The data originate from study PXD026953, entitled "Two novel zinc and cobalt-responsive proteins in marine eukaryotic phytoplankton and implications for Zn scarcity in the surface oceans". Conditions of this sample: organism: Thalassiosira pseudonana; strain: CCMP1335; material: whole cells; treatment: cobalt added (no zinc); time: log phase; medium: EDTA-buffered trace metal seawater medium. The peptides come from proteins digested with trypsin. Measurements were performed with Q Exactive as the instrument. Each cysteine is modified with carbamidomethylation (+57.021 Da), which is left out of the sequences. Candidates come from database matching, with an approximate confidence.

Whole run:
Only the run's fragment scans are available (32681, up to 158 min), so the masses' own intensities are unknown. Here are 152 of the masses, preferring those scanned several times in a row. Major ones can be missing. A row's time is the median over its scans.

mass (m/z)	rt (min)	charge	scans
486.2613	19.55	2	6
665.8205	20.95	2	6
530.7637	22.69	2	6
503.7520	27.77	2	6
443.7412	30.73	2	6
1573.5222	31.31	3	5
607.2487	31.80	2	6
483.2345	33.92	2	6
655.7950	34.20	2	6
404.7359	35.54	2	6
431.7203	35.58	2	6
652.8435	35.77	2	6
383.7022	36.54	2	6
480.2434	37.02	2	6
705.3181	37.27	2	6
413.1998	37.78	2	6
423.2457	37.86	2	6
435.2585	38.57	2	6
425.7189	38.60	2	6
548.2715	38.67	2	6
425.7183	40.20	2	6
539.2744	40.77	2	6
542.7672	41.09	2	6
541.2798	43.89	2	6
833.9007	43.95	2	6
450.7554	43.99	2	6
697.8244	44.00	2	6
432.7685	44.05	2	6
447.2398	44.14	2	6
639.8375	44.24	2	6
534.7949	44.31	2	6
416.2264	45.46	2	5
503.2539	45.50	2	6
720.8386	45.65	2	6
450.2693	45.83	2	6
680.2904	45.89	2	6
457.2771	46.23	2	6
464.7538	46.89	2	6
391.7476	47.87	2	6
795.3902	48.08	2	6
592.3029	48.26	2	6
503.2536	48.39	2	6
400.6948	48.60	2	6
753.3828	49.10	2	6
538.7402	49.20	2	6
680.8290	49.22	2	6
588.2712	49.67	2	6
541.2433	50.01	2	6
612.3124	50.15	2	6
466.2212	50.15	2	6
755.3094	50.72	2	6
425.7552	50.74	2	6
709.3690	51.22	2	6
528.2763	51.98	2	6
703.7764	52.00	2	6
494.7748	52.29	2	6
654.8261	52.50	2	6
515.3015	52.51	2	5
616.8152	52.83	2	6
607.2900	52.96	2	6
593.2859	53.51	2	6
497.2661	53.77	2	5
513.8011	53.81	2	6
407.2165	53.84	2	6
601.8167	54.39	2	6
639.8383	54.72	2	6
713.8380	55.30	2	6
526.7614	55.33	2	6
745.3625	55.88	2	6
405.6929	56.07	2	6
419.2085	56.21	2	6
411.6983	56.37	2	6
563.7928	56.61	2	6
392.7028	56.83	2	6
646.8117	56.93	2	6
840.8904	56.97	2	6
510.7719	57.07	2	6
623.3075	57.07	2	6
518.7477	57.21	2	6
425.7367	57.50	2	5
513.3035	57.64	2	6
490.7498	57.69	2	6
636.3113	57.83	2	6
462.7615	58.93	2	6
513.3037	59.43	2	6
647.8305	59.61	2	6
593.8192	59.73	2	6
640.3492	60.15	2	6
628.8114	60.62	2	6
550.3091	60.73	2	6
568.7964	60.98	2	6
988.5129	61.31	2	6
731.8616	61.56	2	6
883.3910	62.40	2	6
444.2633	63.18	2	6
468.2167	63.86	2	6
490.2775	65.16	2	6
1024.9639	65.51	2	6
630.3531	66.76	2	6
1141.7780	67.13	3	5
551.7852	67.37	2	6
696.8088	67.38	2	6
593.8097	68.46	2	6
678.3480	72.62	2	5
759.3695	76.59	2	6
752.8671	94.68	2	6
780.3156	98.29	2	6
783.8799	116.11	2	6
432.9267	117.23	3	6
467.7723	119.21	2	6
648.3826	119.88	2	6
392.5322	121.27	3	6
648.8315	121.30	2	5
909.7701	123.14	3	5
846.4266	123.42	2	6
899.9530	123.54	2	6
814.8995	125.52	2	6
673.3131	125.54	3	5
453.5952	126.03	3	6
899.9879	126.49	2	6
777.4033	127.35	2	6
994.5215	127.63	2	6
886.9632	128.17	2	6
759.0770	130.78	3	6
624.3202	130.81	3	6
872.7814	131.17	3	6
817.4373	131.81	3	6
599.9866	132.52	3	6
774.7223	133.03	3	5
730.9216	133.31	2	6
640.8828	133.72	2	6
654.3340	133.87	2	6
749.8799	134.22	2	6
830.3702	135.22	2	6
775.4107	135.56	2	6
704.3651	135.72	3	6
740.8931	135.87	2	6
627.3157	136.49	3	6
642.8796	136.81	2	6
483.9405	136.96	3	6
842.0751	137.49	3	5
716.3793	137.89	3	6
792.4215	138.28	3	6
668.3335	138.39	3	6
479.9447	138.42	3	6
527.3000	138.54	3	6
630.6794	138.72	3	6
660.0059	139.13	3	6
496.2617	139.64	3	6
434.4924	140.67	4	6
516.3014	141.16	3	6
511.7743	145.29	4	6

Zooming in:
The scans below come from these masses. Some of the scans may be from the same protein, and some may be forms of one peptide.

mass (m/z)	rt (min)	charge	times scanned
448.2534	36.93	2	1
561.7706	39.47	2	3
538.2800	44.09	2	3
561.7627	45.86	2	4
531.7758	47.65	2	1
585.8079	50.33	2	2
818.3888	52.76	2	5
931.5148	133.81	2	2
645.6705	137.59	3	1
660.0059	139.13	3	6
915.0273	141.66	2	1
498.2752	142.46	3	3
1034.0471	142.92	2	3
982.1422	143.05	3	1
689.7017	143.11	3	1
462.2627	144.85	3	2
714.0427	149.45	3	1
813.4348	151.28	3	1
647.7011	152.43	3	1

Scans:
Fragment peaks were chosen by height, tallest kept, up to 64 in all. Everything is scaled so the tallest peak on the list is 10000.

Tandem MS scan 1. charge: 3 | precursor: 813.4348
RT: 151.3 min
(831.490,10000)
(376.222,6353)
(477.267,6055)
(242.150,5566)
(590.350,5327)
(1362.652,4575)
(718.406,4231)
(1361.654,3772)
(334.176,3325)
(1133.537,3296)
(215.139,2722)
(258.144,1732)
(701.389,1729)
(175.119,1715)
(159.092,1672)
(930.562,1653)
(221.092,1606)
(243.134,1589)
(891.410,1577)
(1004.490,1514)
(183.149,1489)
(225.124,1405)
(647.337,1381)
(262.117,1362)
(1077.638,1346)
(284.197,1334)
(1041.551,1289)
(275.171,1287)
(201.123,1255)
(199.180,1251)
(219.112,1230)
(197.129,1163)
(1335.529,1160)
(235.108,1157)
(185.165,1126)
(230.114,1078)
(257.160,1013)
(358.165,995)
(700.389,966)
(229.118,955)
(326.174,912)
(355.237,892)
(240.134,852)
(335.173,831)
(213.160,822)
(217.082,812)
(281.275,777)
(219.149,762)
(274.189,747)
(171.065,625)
Top candidate: YGLLAEDELELDFVLQLTTQK [90%]
Protein: RS9, ribosomal protein 9 (RS9, B8C1H2, Thalassiosira pseudonana)
Matched peaks: 185.165 int. VL-CO, 197.129 int. LT-H2O, 201.123 int. LD-CO, 213.160 int. VL, 215.139 int. LT, 221.092 b(2), 225.124 int. EL-H2O, 229.118 int. LD, 230.114 int. TQ, 242.150 int. LQ, 243.134 int. EL, 257.160 y(2)-H2O, 258.144 y(2)-NH3, 275.171 y(2), 284.197 int. GLL, 334.176 b(3), 376.222 y(3), 477.267 y(4), 590.350 y(5), 647.337 b(6), 701.389 y(6)-NH3, 718.406 y(6), 831.490 y(7), 891.410 b(8), 930.562 y(8), 1004.490 b(9), 1077.638 y(9), 1133.537 b(10), 1361.654 b(12), 1362.652 b(12) iso1

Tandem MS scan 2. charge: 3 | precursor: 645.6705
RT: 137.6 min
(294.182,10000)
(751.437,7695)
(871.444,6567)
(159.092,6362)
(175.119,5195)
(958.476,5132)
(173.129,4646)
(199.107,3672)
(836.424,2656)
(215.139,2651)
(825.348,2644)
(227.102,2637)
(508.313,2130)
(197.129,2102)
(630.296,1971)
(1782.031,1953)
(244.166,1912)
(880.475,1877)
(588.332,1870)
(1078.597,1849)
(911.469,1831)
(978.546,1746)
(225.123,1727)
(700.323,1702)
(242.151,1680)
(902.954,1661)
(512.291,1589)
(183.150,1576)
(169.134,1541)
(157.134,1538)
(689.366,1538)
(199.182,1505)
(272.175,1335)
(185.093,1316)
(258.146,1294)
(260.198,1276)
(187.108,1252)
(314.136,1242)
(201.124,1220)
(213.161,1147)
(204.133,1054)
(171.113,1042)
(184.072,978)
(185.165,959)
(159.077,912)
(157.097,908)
Top candidate: IQNRPFDSPESGVTIFK [99%]
Protein: Mitochondrial carrier protein (THAPSDRAFT_31011, B8BQI9, Thalassiosira pseudonana)
Matched peaks: 204.133 y(3)²⁺, 225.123 b(2)-NH3, 242.151 b(2), 258.146 int. GVT, 294.182 y(2), 314.136 int. SPE, 508.313 y(4), 512.291 b(4), 751.437 y(7), 871.444 b(7), 880.475 y(8), 902.954 y(16)-NH3²⁺, 911.469 y(16)²⁺, 958.476 b(8)

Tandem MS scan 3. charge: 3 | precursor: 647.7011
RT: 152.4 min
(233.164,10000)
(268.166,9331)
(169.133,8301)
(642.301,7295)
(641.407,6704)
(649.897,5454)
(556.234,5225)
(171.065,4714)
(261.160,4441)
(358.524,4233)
Top candidate: FLPVALIFLATIFSNM[Oxidation]K [50%]
Protein: Sugar phosphate transporter domain-containing protein (THAPSDRAFT_41694, B8C825, Thalassiosira pseudonana), if the peptide is right
Matched peaks: 233.164 a(2), 261.160 b(2), 268.166 int. PVA, 641.407 b(6), 642.301 y(5)

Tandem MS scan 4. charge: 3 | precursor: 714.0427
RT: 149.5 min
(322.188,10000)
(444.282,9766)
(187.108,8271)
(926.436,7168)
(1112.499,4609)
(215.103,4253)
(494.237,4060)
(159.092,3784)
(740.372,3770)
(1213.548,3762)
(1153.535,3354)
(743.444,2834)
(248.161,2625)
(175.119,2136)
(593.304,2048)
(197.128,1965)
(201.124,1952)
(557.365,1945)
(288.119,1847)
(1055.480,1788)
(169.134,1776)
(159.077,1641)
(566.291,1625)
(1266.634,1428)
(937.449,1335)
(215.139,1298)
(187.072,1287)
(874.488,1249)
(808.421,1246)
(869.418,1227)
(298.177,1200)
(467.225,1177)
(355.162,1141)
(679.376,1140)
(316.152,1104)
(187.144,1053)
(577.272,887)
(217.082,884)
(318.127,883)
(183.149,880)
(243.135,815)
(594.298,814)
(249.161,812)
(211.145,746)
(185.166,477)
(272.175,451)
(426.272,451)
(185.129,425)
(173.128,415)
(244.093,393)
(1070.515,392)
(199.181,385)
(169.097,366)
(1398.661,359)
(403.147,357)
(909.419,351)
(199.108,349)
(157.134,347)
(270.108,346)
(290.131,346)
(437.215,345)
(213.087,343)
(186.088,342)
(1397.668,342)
Top candidate: TLDHVLEETDLMWIPVTK [90%]
Protein: Phosphoglycerate mutase (PGAM2, B8BZ70, Thalassiosira pseudonana)
Matched peaks: 159.092 imm W, 187.144 a(2), 197.128 b(2)-H2O, 215.139 b(2), 248.161 y(2), 298.177 int. PVT, 426.272 y(4)-H2O, 444.282 y(4), 467.225 b(4), 557.365 y(5), 566.291 b(5), 577.272 b(10)²⁺, 679.376 b(6), 743.444 y(6), 808.421 b(7), 874.488 y(7), 937.449 b(8), 1153.535 b(10), 1266.634 b(11), 1397.668 b(12), 1398.661 b(12) iso1

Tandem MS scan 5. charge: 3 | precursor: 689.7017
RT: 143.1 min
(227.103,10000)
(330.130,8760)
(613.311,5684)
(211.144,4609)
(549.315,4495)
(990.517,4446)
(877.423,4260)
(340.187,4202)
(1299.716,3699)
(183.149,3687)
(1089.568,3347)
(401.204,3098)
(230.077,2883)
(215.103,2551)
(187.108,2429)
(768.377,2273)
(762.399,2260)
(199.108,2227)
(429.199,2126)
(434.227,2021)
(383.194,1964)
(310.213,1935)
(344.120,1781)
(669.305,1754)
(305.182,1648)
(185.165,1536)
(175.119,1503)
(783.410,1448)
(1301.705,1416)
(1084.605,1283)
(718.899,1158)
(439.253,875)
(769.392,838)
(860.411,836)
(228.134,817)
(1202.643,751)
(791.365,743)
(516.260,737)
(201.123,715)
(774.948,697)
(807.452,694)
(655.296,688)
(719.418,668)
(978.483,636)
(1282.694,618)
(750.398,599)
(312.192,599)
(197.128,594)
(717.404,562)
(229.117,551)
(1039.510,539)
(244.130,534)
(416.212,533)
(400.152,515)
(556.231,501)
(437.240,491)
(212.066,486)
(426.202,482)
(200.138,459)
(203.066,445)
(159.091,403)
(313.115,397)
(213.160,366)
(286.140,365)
Top candidate: VDDVPEIPLVLDNTLESAK [99%]
Protein: RL4e, ribosomal protein 4e 60S large ribosomal subunit (RL4e, B8C239, Thalassiosira pseudonana)
Matched peaks: 187.108 a(2), 200.138 y(2)-H2O, 201.123 y(2)-NH3, 215.103 b(2), 305.182 y(3), 310.213 int. PLV, 330.130 b(3), 340.187 int. PEI, 401.204 a(4), 416.212 y(4)-H2O, 429.199 b(4), 434.227 y(4), 437.240 int. PEIP, 439.253 int. VPEI, 655.296 b(6), 762.399 y(7), 768.377 b(7), 860.411 y(8)-NH3, 877.423 y(8), 990.517 y(9), 1089.568 y(10), 1282.694 y(12)-NH3, 1299.716 y(12)

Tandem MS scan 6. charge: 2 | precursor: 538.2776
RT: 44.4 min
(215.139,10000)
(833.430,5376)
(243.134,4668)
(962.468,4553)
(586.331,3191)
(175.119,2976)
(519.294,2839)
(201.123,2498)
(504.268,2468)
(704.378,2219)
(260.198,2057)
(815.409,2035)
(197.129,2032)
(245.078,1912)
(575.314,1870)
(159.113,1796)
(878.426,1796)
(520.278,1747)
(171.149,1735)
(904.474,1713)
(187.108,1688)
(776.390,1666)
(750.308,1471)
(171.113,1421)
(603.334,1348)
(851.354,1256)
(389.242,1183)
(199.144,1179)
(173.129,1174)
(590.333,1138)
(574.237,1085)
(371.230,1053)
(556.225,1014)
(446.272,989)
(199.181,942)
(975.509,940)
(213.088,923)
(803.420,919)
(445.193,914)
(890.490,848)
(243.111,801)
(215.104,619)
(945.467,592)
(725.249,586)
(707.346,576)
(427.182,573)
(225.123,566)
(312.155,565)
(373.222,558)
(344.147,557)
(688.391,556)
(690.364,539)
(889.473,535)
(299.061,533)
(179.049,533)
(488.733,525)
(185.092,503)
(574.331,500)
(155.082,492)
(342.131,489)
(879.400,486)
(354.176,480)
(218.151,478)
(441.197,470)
Top candidate: IEETVDEIK [98%]
Protein: Uncharacterized protein (THAPSDRAFT_10647, B8CE49, Thalassiosira pseudonana)
Matched peaks: 215.139 a(2), 225.123 b(2)-H2O, 243.134 b(2), 260.198 y(2), 344.147 int. VDE, 371.230 y(3)-H2O, 389.242 y(3), 445.193 int. ETVD, 504.268 y(4), 603.334 y(5), 704.378 y(6), 815.409 y(7)-H2O, 833.430 y(7), 962.468 y(8)

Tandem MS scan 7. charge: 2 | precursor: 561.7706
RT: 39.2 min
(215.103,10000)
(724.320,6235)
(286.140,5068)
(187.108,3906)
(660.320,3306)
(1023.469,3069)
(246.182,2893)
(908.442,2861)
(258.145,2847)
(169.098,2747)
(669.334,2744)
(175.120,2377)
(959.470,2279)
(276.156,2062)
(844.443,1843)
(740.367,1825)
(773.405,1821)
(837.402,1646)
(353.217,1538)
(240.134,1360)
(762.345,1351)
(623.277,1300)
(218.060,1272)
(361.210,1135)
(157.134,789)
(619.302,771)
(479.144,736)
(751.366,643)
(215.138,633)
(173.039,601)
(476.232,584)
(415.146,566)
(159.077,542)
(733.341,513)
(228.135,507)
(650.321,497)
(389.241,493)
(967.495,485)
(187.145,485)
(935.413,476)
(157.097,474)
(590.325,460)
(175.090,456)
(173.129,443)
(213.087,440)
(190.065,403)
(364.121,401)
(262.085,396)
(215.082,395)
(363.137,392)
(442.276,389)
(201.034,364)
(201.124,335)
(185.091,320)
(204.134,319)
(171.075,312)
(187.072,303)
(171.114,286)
Top candidate: VDALTM[Oxidation]DDVK [99%]
Protein: Uncharacterized protein (THAPSDRAFT_36107, B8C8S2, Thalassiosira pseudonana)
Matched peaks: 159.077 int. DA-CO, 187.072 int. DA, 187.108 a(2), 187.145 int. LT-CO, 215.103 b(2), 215.138 int. LT, 246.182 y(2), 258.145 a(3), 286.140 b(3), 361.210 y(3), 364.121 int. TM[Oxidation]D, 476.232 y(4), 479.144 int. TM[Oxidation]DD, 623.277 y(5), 660.320 y(6)-CH4SO, 724.320 y(6), 773.405 y(7)-CH4SO, 837.402 y(7), 844.443 y(8)-CH4SO, 908.442 y(8), 959.470 y(9)-CH4SO, 1023.469 y(9)

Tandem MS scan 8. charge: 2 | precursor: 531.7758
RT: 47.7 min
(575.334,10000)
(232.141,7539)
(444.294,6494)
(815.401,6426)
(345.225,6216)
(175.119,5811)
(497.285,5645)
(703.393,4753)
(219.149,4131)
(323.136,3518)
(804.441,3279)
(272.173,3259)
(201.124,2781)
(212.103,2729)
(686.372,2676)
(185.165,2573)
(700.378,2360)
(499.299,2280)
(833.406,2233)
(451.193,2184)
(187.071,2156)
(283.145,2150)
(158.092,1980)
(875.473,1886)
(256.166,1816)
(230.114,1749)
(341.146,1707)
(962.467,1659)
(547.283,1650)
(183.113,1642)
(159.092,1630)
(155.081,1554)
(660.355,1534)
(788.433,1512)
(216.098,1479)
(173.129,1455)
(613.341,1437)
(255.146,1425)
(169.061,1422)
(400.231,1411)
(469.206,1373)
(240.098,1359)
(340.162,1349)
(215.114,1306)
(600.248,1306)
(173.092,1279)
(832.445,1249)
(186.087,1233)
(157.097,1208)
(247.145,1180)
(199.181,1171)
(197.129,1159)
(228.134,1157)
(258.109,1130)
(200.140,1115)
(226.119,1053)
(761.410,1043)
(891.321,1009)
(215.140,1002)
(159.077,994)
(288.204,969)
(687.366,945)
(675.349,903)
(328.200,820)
Top candidate: VFDSNGGIPR at M+1 [99%]
Protein: Eukaryotic translation initiation factor 3 subunit 8 (THAPSDRAFT_28441, B8C3Y2, Thalassiosira pseudonana)
Matched peaks: 158.092 y(1)-NH3, 175.119 y(1), 219.149 a(2), 228.134 int. GGI, 247.145 b(2), 255.146 y(2)-NH3, 272.173 y(2), 499.299 y(5), 613.341 y(6), 700.378 y(7), 815.401 y(8), 962.467 y(9)

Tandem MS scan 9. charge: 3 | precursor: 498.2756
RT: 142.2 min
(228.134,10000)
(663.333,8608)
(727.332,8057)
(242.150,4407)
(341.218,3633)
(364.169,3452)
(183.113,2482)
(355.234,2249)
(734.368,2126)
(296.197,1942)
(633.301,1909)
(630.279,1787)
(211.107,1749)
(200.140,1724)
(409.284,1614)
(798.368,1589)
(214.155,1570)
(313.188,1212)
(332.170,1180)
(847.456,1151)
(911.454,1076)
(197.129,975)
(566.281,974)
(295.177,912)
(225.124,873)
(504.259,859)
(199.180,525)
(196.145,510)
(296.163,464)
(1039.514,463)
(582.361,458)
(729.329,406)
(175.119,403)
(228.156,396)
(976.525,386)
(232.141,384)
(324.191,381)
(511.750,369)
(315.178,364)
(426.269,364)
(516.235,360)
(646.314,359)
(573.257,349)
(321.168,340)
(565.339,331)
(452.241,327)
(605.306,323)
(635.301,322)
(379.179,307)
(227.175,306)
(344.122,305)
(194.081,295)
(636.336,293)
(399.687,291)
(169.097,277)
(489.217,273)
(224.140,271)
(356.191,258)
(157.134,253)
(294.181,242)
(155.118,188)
Top candidate: LNLLQLAPGGHM[Oxidation]GR [99%]
Protein: RL4e, ribosomal protein 4e 60S large ribosomal subunit (RL4e, B8C239, Thalassiosira pseudonana)
Matched peaks: 169.097 int. AP, 175.119 y(1), 199.180 int. LL-CO, 200.140 a(2), 211.107 b(2)-NH3, 214.155 int. LQ-CO, 227.175 int. LL, 228.134 b(2), 232.141 y(2), 242.150 int. LQ, 313.188 int. QLA, 315.178 y(3)-CH4SO, 324.191 b(3)-NH3, 332.170 y(7)-CH4SO²⁺, 341.218 b(3), 355.234 int. LLQ, 364.169 y(7)²⁺, 379.179 y(3), 399.687 y(8)²⁺, 426.269 int. LQLA, 511.750 y(10)-NH3²⁺, 516.235 y(4), 565.339 b(5)-NH3, 566.281 y(6)-CH4SO, 573.257 y(5), 582.361 b(5), 630.279 y(6), 663.333 y(7)-CH4SO, 727.332 y(7), 734.368 y(8)-CH4SO, 798.368 y(8), 847.456 y(9)-CH4SO, 911.454 y(9), 1039.514 y(10)

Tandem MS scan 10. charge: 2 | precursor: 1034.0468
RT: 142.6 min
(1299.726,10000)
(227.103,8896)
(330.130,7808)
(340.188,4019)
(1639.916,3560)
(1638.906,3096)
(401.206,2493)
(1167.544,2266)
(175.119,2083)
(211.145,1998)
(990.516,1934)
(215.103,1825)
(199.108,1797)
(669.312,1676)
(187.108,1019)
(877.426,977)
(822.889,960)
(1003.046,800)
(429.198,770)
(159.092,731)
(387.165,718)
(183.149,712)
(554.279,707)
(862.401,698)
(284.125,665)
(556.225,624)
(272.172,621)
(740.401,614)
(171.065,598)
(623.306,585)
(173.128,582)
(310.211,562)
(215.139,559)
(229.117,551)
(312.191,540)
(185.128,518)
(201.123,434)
The same neutral mass as scan 5, at another charge and at about the same time. The peaks in common include scan 5's b(2), b(3), b(4), y(8), y(9) and y(12).
Top candidate: VDDVPEIPLVLDNTLESAK [90%]
Protein: RL4e, ribosomal protein 4e 60S large ribosomal subunit (RL4e, B8C239, Thalassiosira pseudonana)
Matched peaks: 183.149 int. IP-CO, 187.108 a(2), 199.108 int. PE-CO, 201.123 y(2)-NH3, 211.145 int. IP, 215.103 b(2), 215.139 int. TL, 227.103 int. PE, 229.117 int. LD, 310.211 int. PLV, 330.130 b(3), 340.188 int. PEI, 401.206 a(4), 429.198 b(4), 877.426 y(8), 990.516 y(9), 1299.726 y(12), 1638.906 y(15), 1639.916 y(15) iso1

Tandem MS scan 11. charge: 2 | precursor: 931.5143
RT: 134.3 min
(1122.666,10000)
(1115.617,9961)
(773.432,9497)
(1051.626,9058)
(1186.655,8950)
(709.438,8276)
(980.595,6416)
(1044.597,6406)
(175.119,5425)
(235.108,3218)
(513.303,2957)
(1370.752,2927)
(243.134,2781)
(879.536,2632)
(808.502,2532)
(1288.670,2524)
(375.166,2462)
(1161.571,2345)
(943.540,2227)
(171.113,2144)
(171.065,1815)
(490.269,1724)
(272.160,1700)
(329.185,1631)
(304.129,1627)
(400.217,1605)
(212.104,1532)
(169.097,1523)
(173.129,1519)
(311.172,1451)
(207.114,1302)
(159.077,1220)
Top candidate: YAVASALAATAVPALVM[Oxidation]AR [35%]
Protein: RL4e, ribosomal protein 4e 60S large ribosomal subunit (RL4e, B8C239, Thalassiosira pseudonana), if the peptide is right
Matched peaks: 159.077 int. AS, 169.097 int. PA, 171.113 int. AV, 175.119 y(1), 207.114 a(2), 235.108 b(2), 272.160 int. SAL, 709.438 y(7)-CH4SO, 773.432 y(7), 808.502 y(8)-CH4SO, 879.536 y(9)-CH4SO, 943.540 y(9), 980.595 y(10)-CH4SO, 1044.597 y(10), 1051.626 y(11)-CH4SO, 1115.617 y(11), 1122.666 y(12)-CH4SO, 1186.655 b(13), 1370.752 b(15)

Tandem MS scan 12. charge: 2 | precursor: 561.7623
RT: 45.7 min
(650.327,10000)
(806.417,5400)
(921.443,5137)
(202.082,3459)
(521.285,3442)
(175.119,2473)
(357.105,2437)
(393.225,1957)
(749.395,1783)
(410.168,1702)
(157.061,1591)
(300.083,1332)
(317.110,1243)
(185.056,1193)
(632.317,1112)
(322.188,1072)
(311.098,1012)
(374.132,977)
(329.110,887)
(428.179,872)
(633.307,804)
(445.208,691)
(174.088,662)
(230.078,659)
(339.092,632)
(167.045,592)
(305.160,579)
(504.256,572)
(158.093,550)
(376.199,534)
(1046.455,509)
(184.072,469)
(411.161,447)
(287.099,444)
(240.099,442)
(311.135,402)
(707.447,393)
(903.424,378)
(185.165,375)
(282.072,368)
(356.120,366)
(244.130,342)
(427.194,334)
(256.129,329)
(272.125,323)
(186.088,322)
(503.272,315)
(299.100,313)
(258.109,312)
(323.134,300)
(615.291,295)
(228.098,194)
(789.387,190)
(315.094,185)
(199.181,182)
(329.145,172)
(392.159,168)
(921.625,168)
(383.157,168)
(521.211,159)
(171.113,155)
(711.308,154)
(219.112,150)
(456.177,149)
Top candidate: SNDGVEQAFR [99%]
Protein: RL4e, ribosomal protein 4e 60S large ribosomal subunit (RL4e, B8C239, Thalassiosira pseudonana)
Matched peaks: 158.093 y(1)-NH3, 174.088 a(2), 175.119 y(1), 184.072 b(2)-H2O, 185.056 b(2)-NH3, 202.082 b(2), 219.112 int. AF, 230.078 int. ND, 240.099 int. EQ-H2O, 258.109 int. EQ, 272.125 int. DGV, 287.099 int. NDG, 299.100 b(3)-H2O, 300.083 b(3)-NH3, 305.160 y(2)-NH3, 311.135 int. EQA-H2O, 317.110 b(3), 322.188 y(2), 329.145 int. EQA, 356.120 b(4)-H2O, 357.105 b(4)-NH3, 374.132 b(4), 376.199 y(3)-NH3, 393.225 y(3), 456.177 b(5)-NH3, 503.272 y(4)-H2O, 504.256 y(4)-NH3, 521.285 y(4), 632.317 y(5)-H2O, 650.327 y(5), 749.395 y(6), 789.387 y(7)-NH3, 806.417 y(7), 921.443 y(8)

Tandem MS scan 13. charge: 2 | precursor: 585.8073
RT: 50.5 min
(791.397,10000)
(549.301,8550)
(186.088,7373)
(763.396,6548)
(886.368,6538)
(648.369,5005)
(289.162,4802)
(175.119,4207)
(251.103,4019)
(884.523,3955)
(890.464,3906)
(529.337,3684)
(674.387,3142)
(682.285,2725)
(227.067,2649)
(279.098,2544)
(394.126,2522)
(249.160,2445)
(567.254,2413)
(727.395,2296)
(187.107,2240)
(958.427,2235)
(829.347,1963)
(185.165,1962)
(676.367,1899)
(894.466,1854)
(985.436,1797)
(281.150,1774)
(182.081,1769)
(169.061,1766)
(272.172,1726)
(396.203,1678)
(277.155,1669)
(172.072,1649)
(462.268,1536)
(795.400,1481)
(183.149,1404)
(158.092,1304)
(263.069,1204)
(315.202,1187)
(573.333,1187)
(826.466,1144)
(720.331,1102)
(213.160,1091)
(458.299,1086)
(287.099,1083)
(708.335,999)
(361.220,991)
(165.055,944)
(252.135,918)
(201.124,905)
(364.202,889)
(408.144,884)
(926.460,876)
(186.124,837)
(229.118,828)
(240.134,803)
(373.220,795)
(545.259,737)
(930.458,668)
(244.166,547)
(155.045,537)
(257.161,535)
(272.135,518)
Top candidate: NGDPITTSPIR [90%]
Protein: Uncharacterized protein (THAPSDRAFT_10647, B8CE49, Thalassiosira pseudonana)
Matched peaks: 155.045 b(2)-NH3, 158.092 y(1)-NH3, 172.072 b(2), 175.119 y(1), 287.099 b(3), 573.333 y(5), 674.387 y(6), 884.523 y(8)
Likely co-fragmented peptide: ANVGFDYDNR (2+, m/z 585.76): 186.088 b(2), 289.162 y(2), 567.254 y(4), 682.285 y(5), 829.347 y(6), 886.368 y(7), 985.436 y(8)

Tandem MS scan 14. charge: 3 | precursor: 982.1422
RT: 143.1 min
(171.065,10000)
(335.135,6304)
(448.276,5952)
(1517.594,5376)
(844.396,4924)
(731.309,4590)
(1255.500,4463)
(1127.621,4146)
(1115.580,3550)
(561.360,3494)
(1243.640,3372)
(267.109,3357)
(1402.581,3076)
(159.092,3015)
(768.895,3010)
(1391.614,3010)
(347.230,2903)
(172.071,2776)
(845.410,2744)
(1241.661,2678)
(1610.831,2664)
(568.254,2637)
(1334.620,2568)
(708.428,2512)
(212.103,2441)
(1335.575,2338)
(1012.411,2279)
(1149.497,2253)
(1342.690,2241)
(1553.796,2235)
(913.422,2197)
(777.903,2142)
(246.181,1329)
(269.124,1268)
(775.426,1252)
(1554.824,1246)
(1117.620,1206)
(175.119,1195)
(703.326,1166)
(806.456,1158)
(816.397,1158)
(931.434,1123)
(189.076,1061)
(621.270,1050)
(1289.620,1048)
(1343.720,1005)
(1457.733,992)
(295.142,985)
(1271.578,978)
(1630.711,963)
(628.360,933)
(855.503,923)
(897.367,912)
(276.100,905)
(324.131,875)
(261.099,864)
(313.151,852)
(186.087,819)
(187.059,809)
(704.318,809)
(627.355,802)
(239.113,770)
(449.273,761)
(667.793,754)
Top candidate: HEGPFYLSM[Oxidation]ANAGPNTNGSQFFITTVK [99%]
Protein: Peptidyl-prolyl cis-trans isomerase (THAPSDRAFT_29244, B8C7H9, Thalassiosira pseudonana)
Matched peaks: 172.071 int. NG, 186.087 int. AN, 212.103 int. PN, 239.113 a(2), 246.181 y(2), 267.109 b(2), 269.124 int. GPN, 295.142 int. FF, 313.151 int. PNT, 324.131 b(3), 347.230 y(3), 448.276 y(4), 561.360 y(5), 568.254 b(5), 667.793 b(12)²⁺, 708.428 y(6), 731.309 b(6), 768.895 y(14)-NH3²⁺, 844.396 b(7), 855.503 y(7), 913.422 b(8)-H2O, 931.434 b(8), 1127.621 y(10), 1149.497 b(10), 1241.661 y(11), 1342.690 y(12), 1391.614 b(13), 1553.796 y(14), 1610.831 y(15)

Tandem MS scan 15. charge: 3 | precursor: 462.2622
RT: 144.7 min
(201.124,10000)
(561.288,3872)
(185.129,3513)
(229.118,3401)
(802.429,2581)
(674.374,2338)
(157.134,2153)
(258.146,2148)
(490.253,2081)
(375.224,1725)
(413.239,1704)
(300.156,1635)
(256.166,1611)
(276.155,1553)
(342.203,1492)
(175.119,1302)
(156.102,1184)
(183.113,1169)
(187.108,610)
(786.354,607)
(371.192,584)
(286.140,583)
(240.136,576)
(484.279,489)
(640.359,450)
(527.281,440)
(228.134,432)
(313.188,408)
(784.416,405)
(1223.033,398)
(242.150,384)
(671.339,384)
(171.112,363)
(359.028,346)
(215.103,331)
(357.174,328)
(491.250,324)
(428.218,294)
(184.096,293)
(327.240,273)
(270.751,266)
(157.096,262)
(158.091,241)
Top candidate: DILAAVGALADVEK [99%]
Protein: RL4e, ribosomal protein 4e 60S large ribosomal subunit (RL4e, B8C239, Thalassiosira pseudonana)
Matched peaks: 157.096 int. VG, 157.134 int. LA-CO, 171.112 int. AV, 185.129 int. LA, 187.108 int. DV-CO, 201.124 a(2), 215.103 int. DV, 228.134 int. AVG, 229.118 b(2), 242.150 int. AAV, 256.166 int. LAA, 258.146 y(2)-H2O, 276.155 y(2), 286.140 int. ADV, 300.156 int. LAD, 313.188 int. GALA, 342.203 b(3), 371.192 int. ALAD, 375.224 y(3), 413.239 b(4), 484.279 b(5), 490.253 y(4), 561.288 y(5), 674.374 y(6), 784.416 y(8)-H2O, 802.429 y(8)

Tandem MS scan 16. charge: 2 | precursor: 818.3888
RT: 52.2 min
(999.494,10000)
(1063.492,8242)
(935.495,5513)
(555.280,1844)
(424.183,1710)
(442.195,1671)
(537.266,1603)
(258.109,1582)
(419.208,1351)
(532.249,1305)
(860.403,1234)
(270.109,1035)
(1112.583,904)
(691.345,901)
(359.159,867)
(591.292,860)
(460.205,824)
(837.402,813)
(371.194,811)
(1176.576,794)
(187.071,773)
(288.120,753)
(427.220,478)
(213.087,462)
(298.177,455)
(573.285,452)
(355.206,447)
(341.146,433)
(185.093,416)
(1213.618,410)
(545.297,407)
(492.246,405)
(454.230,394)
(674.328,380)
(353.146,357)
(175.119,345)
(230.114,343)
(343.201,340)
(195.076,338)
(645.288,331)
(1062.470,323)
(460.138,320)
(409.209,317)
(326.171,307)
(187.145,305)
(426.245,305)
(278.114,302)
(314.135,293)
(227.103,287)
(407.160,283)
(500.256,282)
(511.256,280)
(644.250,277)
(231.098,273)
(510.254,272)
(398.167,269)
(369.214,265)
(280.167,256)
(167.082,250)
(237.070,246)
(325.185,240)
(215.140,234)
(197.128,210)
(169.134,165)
Top candidate: AGETTLPEVM[Oxidation]TAPM[Oxidation]R [99%]
Protein: RL4e, ribosomal protein 4e 60S large ribosomal subunit (RL4e, B8C239, Thalassiosira pseudonana)
Matched peaks: 175.119 y(1), 230.114 a(3), 258.109 b(3), 270.109 int. GET-H2O, 288.120 int. GET, 326.171 int. PEV, 341.146 b(4)-H2O, 359.159 b(4), 419.208 y(3), 426.245 y(4)-CH4SO, 442.195 b(5)-H2O, 460.205 b(5), 532.249 y(9)²⁺, 545.297 a(6), 555.280 b(6)-H2O, 573.285 b(6), 591.292 y(5), 645.288 int. PEVM[Oxidation]TA, 674.328 y(6)-CH4SO, 837.402 y(7), 999.494 y(9)-CH4SO, 1063.492 y(9), 1112.583 y(10)-CH4SO, 1176.576 y(10), 1213.618 y(11)-CH4SO

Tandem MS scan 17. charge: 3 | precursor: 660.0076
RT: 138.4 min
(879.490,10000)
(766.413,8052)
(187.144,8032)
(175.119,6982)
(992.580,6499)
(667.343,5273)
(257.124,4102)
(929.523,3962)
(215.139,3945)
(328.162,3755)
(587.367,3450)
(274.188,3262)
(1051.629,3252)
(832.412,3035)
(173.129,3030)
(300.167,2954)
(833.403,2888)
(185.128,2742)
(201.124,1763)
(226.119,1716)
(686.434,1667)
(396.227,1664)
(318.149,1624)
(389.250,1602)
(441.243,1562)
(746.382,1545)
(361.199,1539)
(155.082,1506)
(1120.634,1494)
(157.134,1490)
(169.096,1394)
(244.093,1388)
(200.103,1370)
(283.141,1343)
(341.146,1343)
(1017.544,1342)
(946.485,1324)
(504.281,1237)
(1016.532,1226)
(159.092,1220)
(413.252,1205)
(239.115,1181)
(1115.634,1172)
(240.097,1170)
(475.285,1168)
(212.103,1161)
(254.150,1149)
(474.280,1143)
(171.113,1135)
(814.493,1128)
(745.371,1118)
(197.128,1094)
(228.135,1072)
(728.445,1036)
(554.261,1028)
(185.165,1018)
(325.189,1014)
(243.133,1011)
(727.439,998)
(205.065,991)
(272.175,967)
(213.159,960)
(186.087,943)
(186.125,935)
Top candidate: QQTVDEYGKDQVLIWR [99%]
Protein: Phosphoglycerate mutase (PGAM2, B8BZ70, Thalassiosira pseudonana)
Matched peaks: 159.092 imm W, 175.119 y(1), 239.115 b(2)-H2O, 240.097 b(2)-NH3, 257.124 b(2), 341.146 b(3)-NH3, 361.199 y(2), 413.252 int. LIW, 474.280 y(3), 554.261 b(5)-H2O, 587.367 y(4), 686.434 y(5), 814.493 y(6), 929.523 y(7)

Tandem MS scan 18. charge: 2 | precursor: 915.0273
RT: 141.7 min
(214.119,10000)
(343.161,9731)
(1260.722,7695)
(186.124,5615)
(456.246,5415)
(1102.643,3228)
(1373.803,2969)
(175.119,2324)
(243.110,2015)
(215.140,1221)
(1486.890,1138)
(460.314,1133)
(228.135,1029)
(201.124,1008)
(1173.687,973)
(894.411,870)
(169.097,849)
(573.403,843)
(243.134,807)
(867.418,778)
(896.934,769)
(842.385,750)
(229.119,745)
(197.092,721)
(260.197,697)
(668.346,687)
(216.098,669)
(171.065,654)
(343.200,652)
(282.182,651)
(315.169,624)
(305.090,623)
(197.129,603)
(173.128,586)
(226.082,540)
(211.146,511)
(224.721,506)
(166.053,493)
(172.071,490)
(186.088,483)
Top candidate: NVELISASNLNTLSLLK [98%]
Protein: Large ribosomal subunit protein uL4c (rpl4, A0T0X3, Thalassiosira pseudonana)
Matched peaks: 173.128 int. IS-CO, 186.124 a(2), 197.092 b(2)-NH3, 197.129 int. TL-H2O, 201.124 int. IS, 214.119 b(2), 215.140 int. TL, 216.098 int. NT, 228.135 int. NL, 229.119 int. VE, 243.134 int. EL, 260.197 y(2), 315.169 a(3), 343.161 b(3), 456.246 b(4), 460.314 y(4), 573.403 y(5), 1102.643 y(10), 1173.687 y(11), 1260.722 y(12), 1373.803 y(13), 1486.890 y(14)

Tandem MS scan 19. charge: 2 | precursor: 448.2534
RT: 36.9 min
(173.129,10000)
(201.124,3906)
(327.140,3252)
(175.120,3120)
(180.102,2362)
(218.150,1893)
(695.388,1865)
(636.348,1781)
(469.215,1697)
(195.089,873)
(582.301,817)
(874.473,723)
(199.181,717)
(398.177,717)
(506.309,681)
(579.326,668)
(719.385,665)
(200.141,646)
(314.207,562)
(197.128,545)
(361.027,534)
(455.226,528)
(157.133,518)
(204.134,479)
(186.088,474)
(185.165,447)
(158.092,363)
Top candidate: TVLIAAHGN [99%]
Protein: Phosphoglycerate mutase (PGAM2, B8BZ70, Thalassiosira pseudonana)
Matched peaks: 173.129 a(2), 195.089 int. HG, 201.124 b(2), 314.207 b(3), 327.140 y(3), 398.177 y(4), 469.215 y(5), 582.301 y(6), 695.388 y(7)

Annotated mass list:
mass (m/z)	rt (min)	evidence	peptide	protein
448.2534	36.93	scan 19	TVLIAAHGN	PGAM2
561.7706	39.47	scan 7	VDALTM[Oxidation]DDVK	Uncharacterized protein (B8C8S2)
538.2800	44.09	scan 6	IEETVDEIK	Uncharacterized protein (B8CE49)
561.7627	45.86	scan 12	SNDGVEQAFR	RL4e
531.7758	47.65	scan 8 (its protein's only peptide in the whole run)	VFDSNGGIPR at M+1	Eukaryotic translation initiation factor 3 subunit 8 (B8C3Y2) (rests on one peptide)
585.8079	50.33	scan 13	NGDPITTSPIR	Uncharacterized protein (B8CE49)
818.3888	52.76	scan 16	AGETTLPEVM[Oxidation]TAPM[Oxidation]R	RL4e
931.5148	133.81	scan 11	YAVASALAATAVPALVM[Oxidation]AR (only a guess)	RL4e, if the peptide is right
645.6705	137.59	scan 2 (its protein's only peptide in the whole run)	IQNRPFDSPESGVTIFK	Mitochondrial carrier protein (B8BQI9) (rests on one peptide)
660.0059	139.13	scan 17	QQTVDEYGKDQVLIWR	PGAM2
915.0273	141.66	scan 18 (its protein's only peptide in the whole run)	NVELISASNLNTLSLLK	rpl4 (rests on one peptide)
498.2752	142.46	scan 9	LNLLQLAPGGHM[Oxidation]GR	RL4e
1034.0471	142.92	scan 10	VDDVPEIPLVLDNTLESAK	RL4e
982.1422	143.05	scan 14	HEGPFYLSM[Oxidation]ANAGPNTNGSQFFITTVK	Peptidyl-prolyl cis-trans isomerase (B8C7H9)
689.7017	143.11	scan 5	VDDVPEIPLVLDNTLESAK	RL4e
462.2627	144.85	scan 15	DILAAVGALADVEK	RL4e
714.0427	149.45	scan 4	TLDHVLEETDLMWIPVTK	PGAM2
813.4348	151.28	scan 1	YGLLAEDELELDFVLQLTTQK	RS9
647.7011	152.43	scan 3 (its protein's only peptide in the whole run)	FLPVALIFLATIFSNM[Oxidation]K (only a guess)	Sugar phosphate transporter domain-containing protein (B8C825), if the peptide is right (rests on one peptide)

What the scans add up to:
- Scans 4, 17 and 19: 3 peptides of Phosphoglycerate mutase (PGAM2, B8BZ70, Thalassiosira pseudonana). These scans cover residues 100-117, 135-150 and 211-219 of its 290 residues.
- Scans 5, 9, 10, 12, 15 and 16: 5 peptides of RL4e, ribosomal protein 4e 60S large ribosomal subunit (RL4e, B8C239, Thalassiosira pseudonana). These scans cover residues 17-31, 142-160, 167-180, 211-220 and 233-246 of its 378 residues. Scan 11 may belong here too.
- Scans 6 and 13: 2 peptides of Uncharacterized protein (THAPSDRAFT_10647, B8CE49, Thalassiosira pseudonana). These scans cover residues 395-403 and 1341-1351 of its 1576 residues.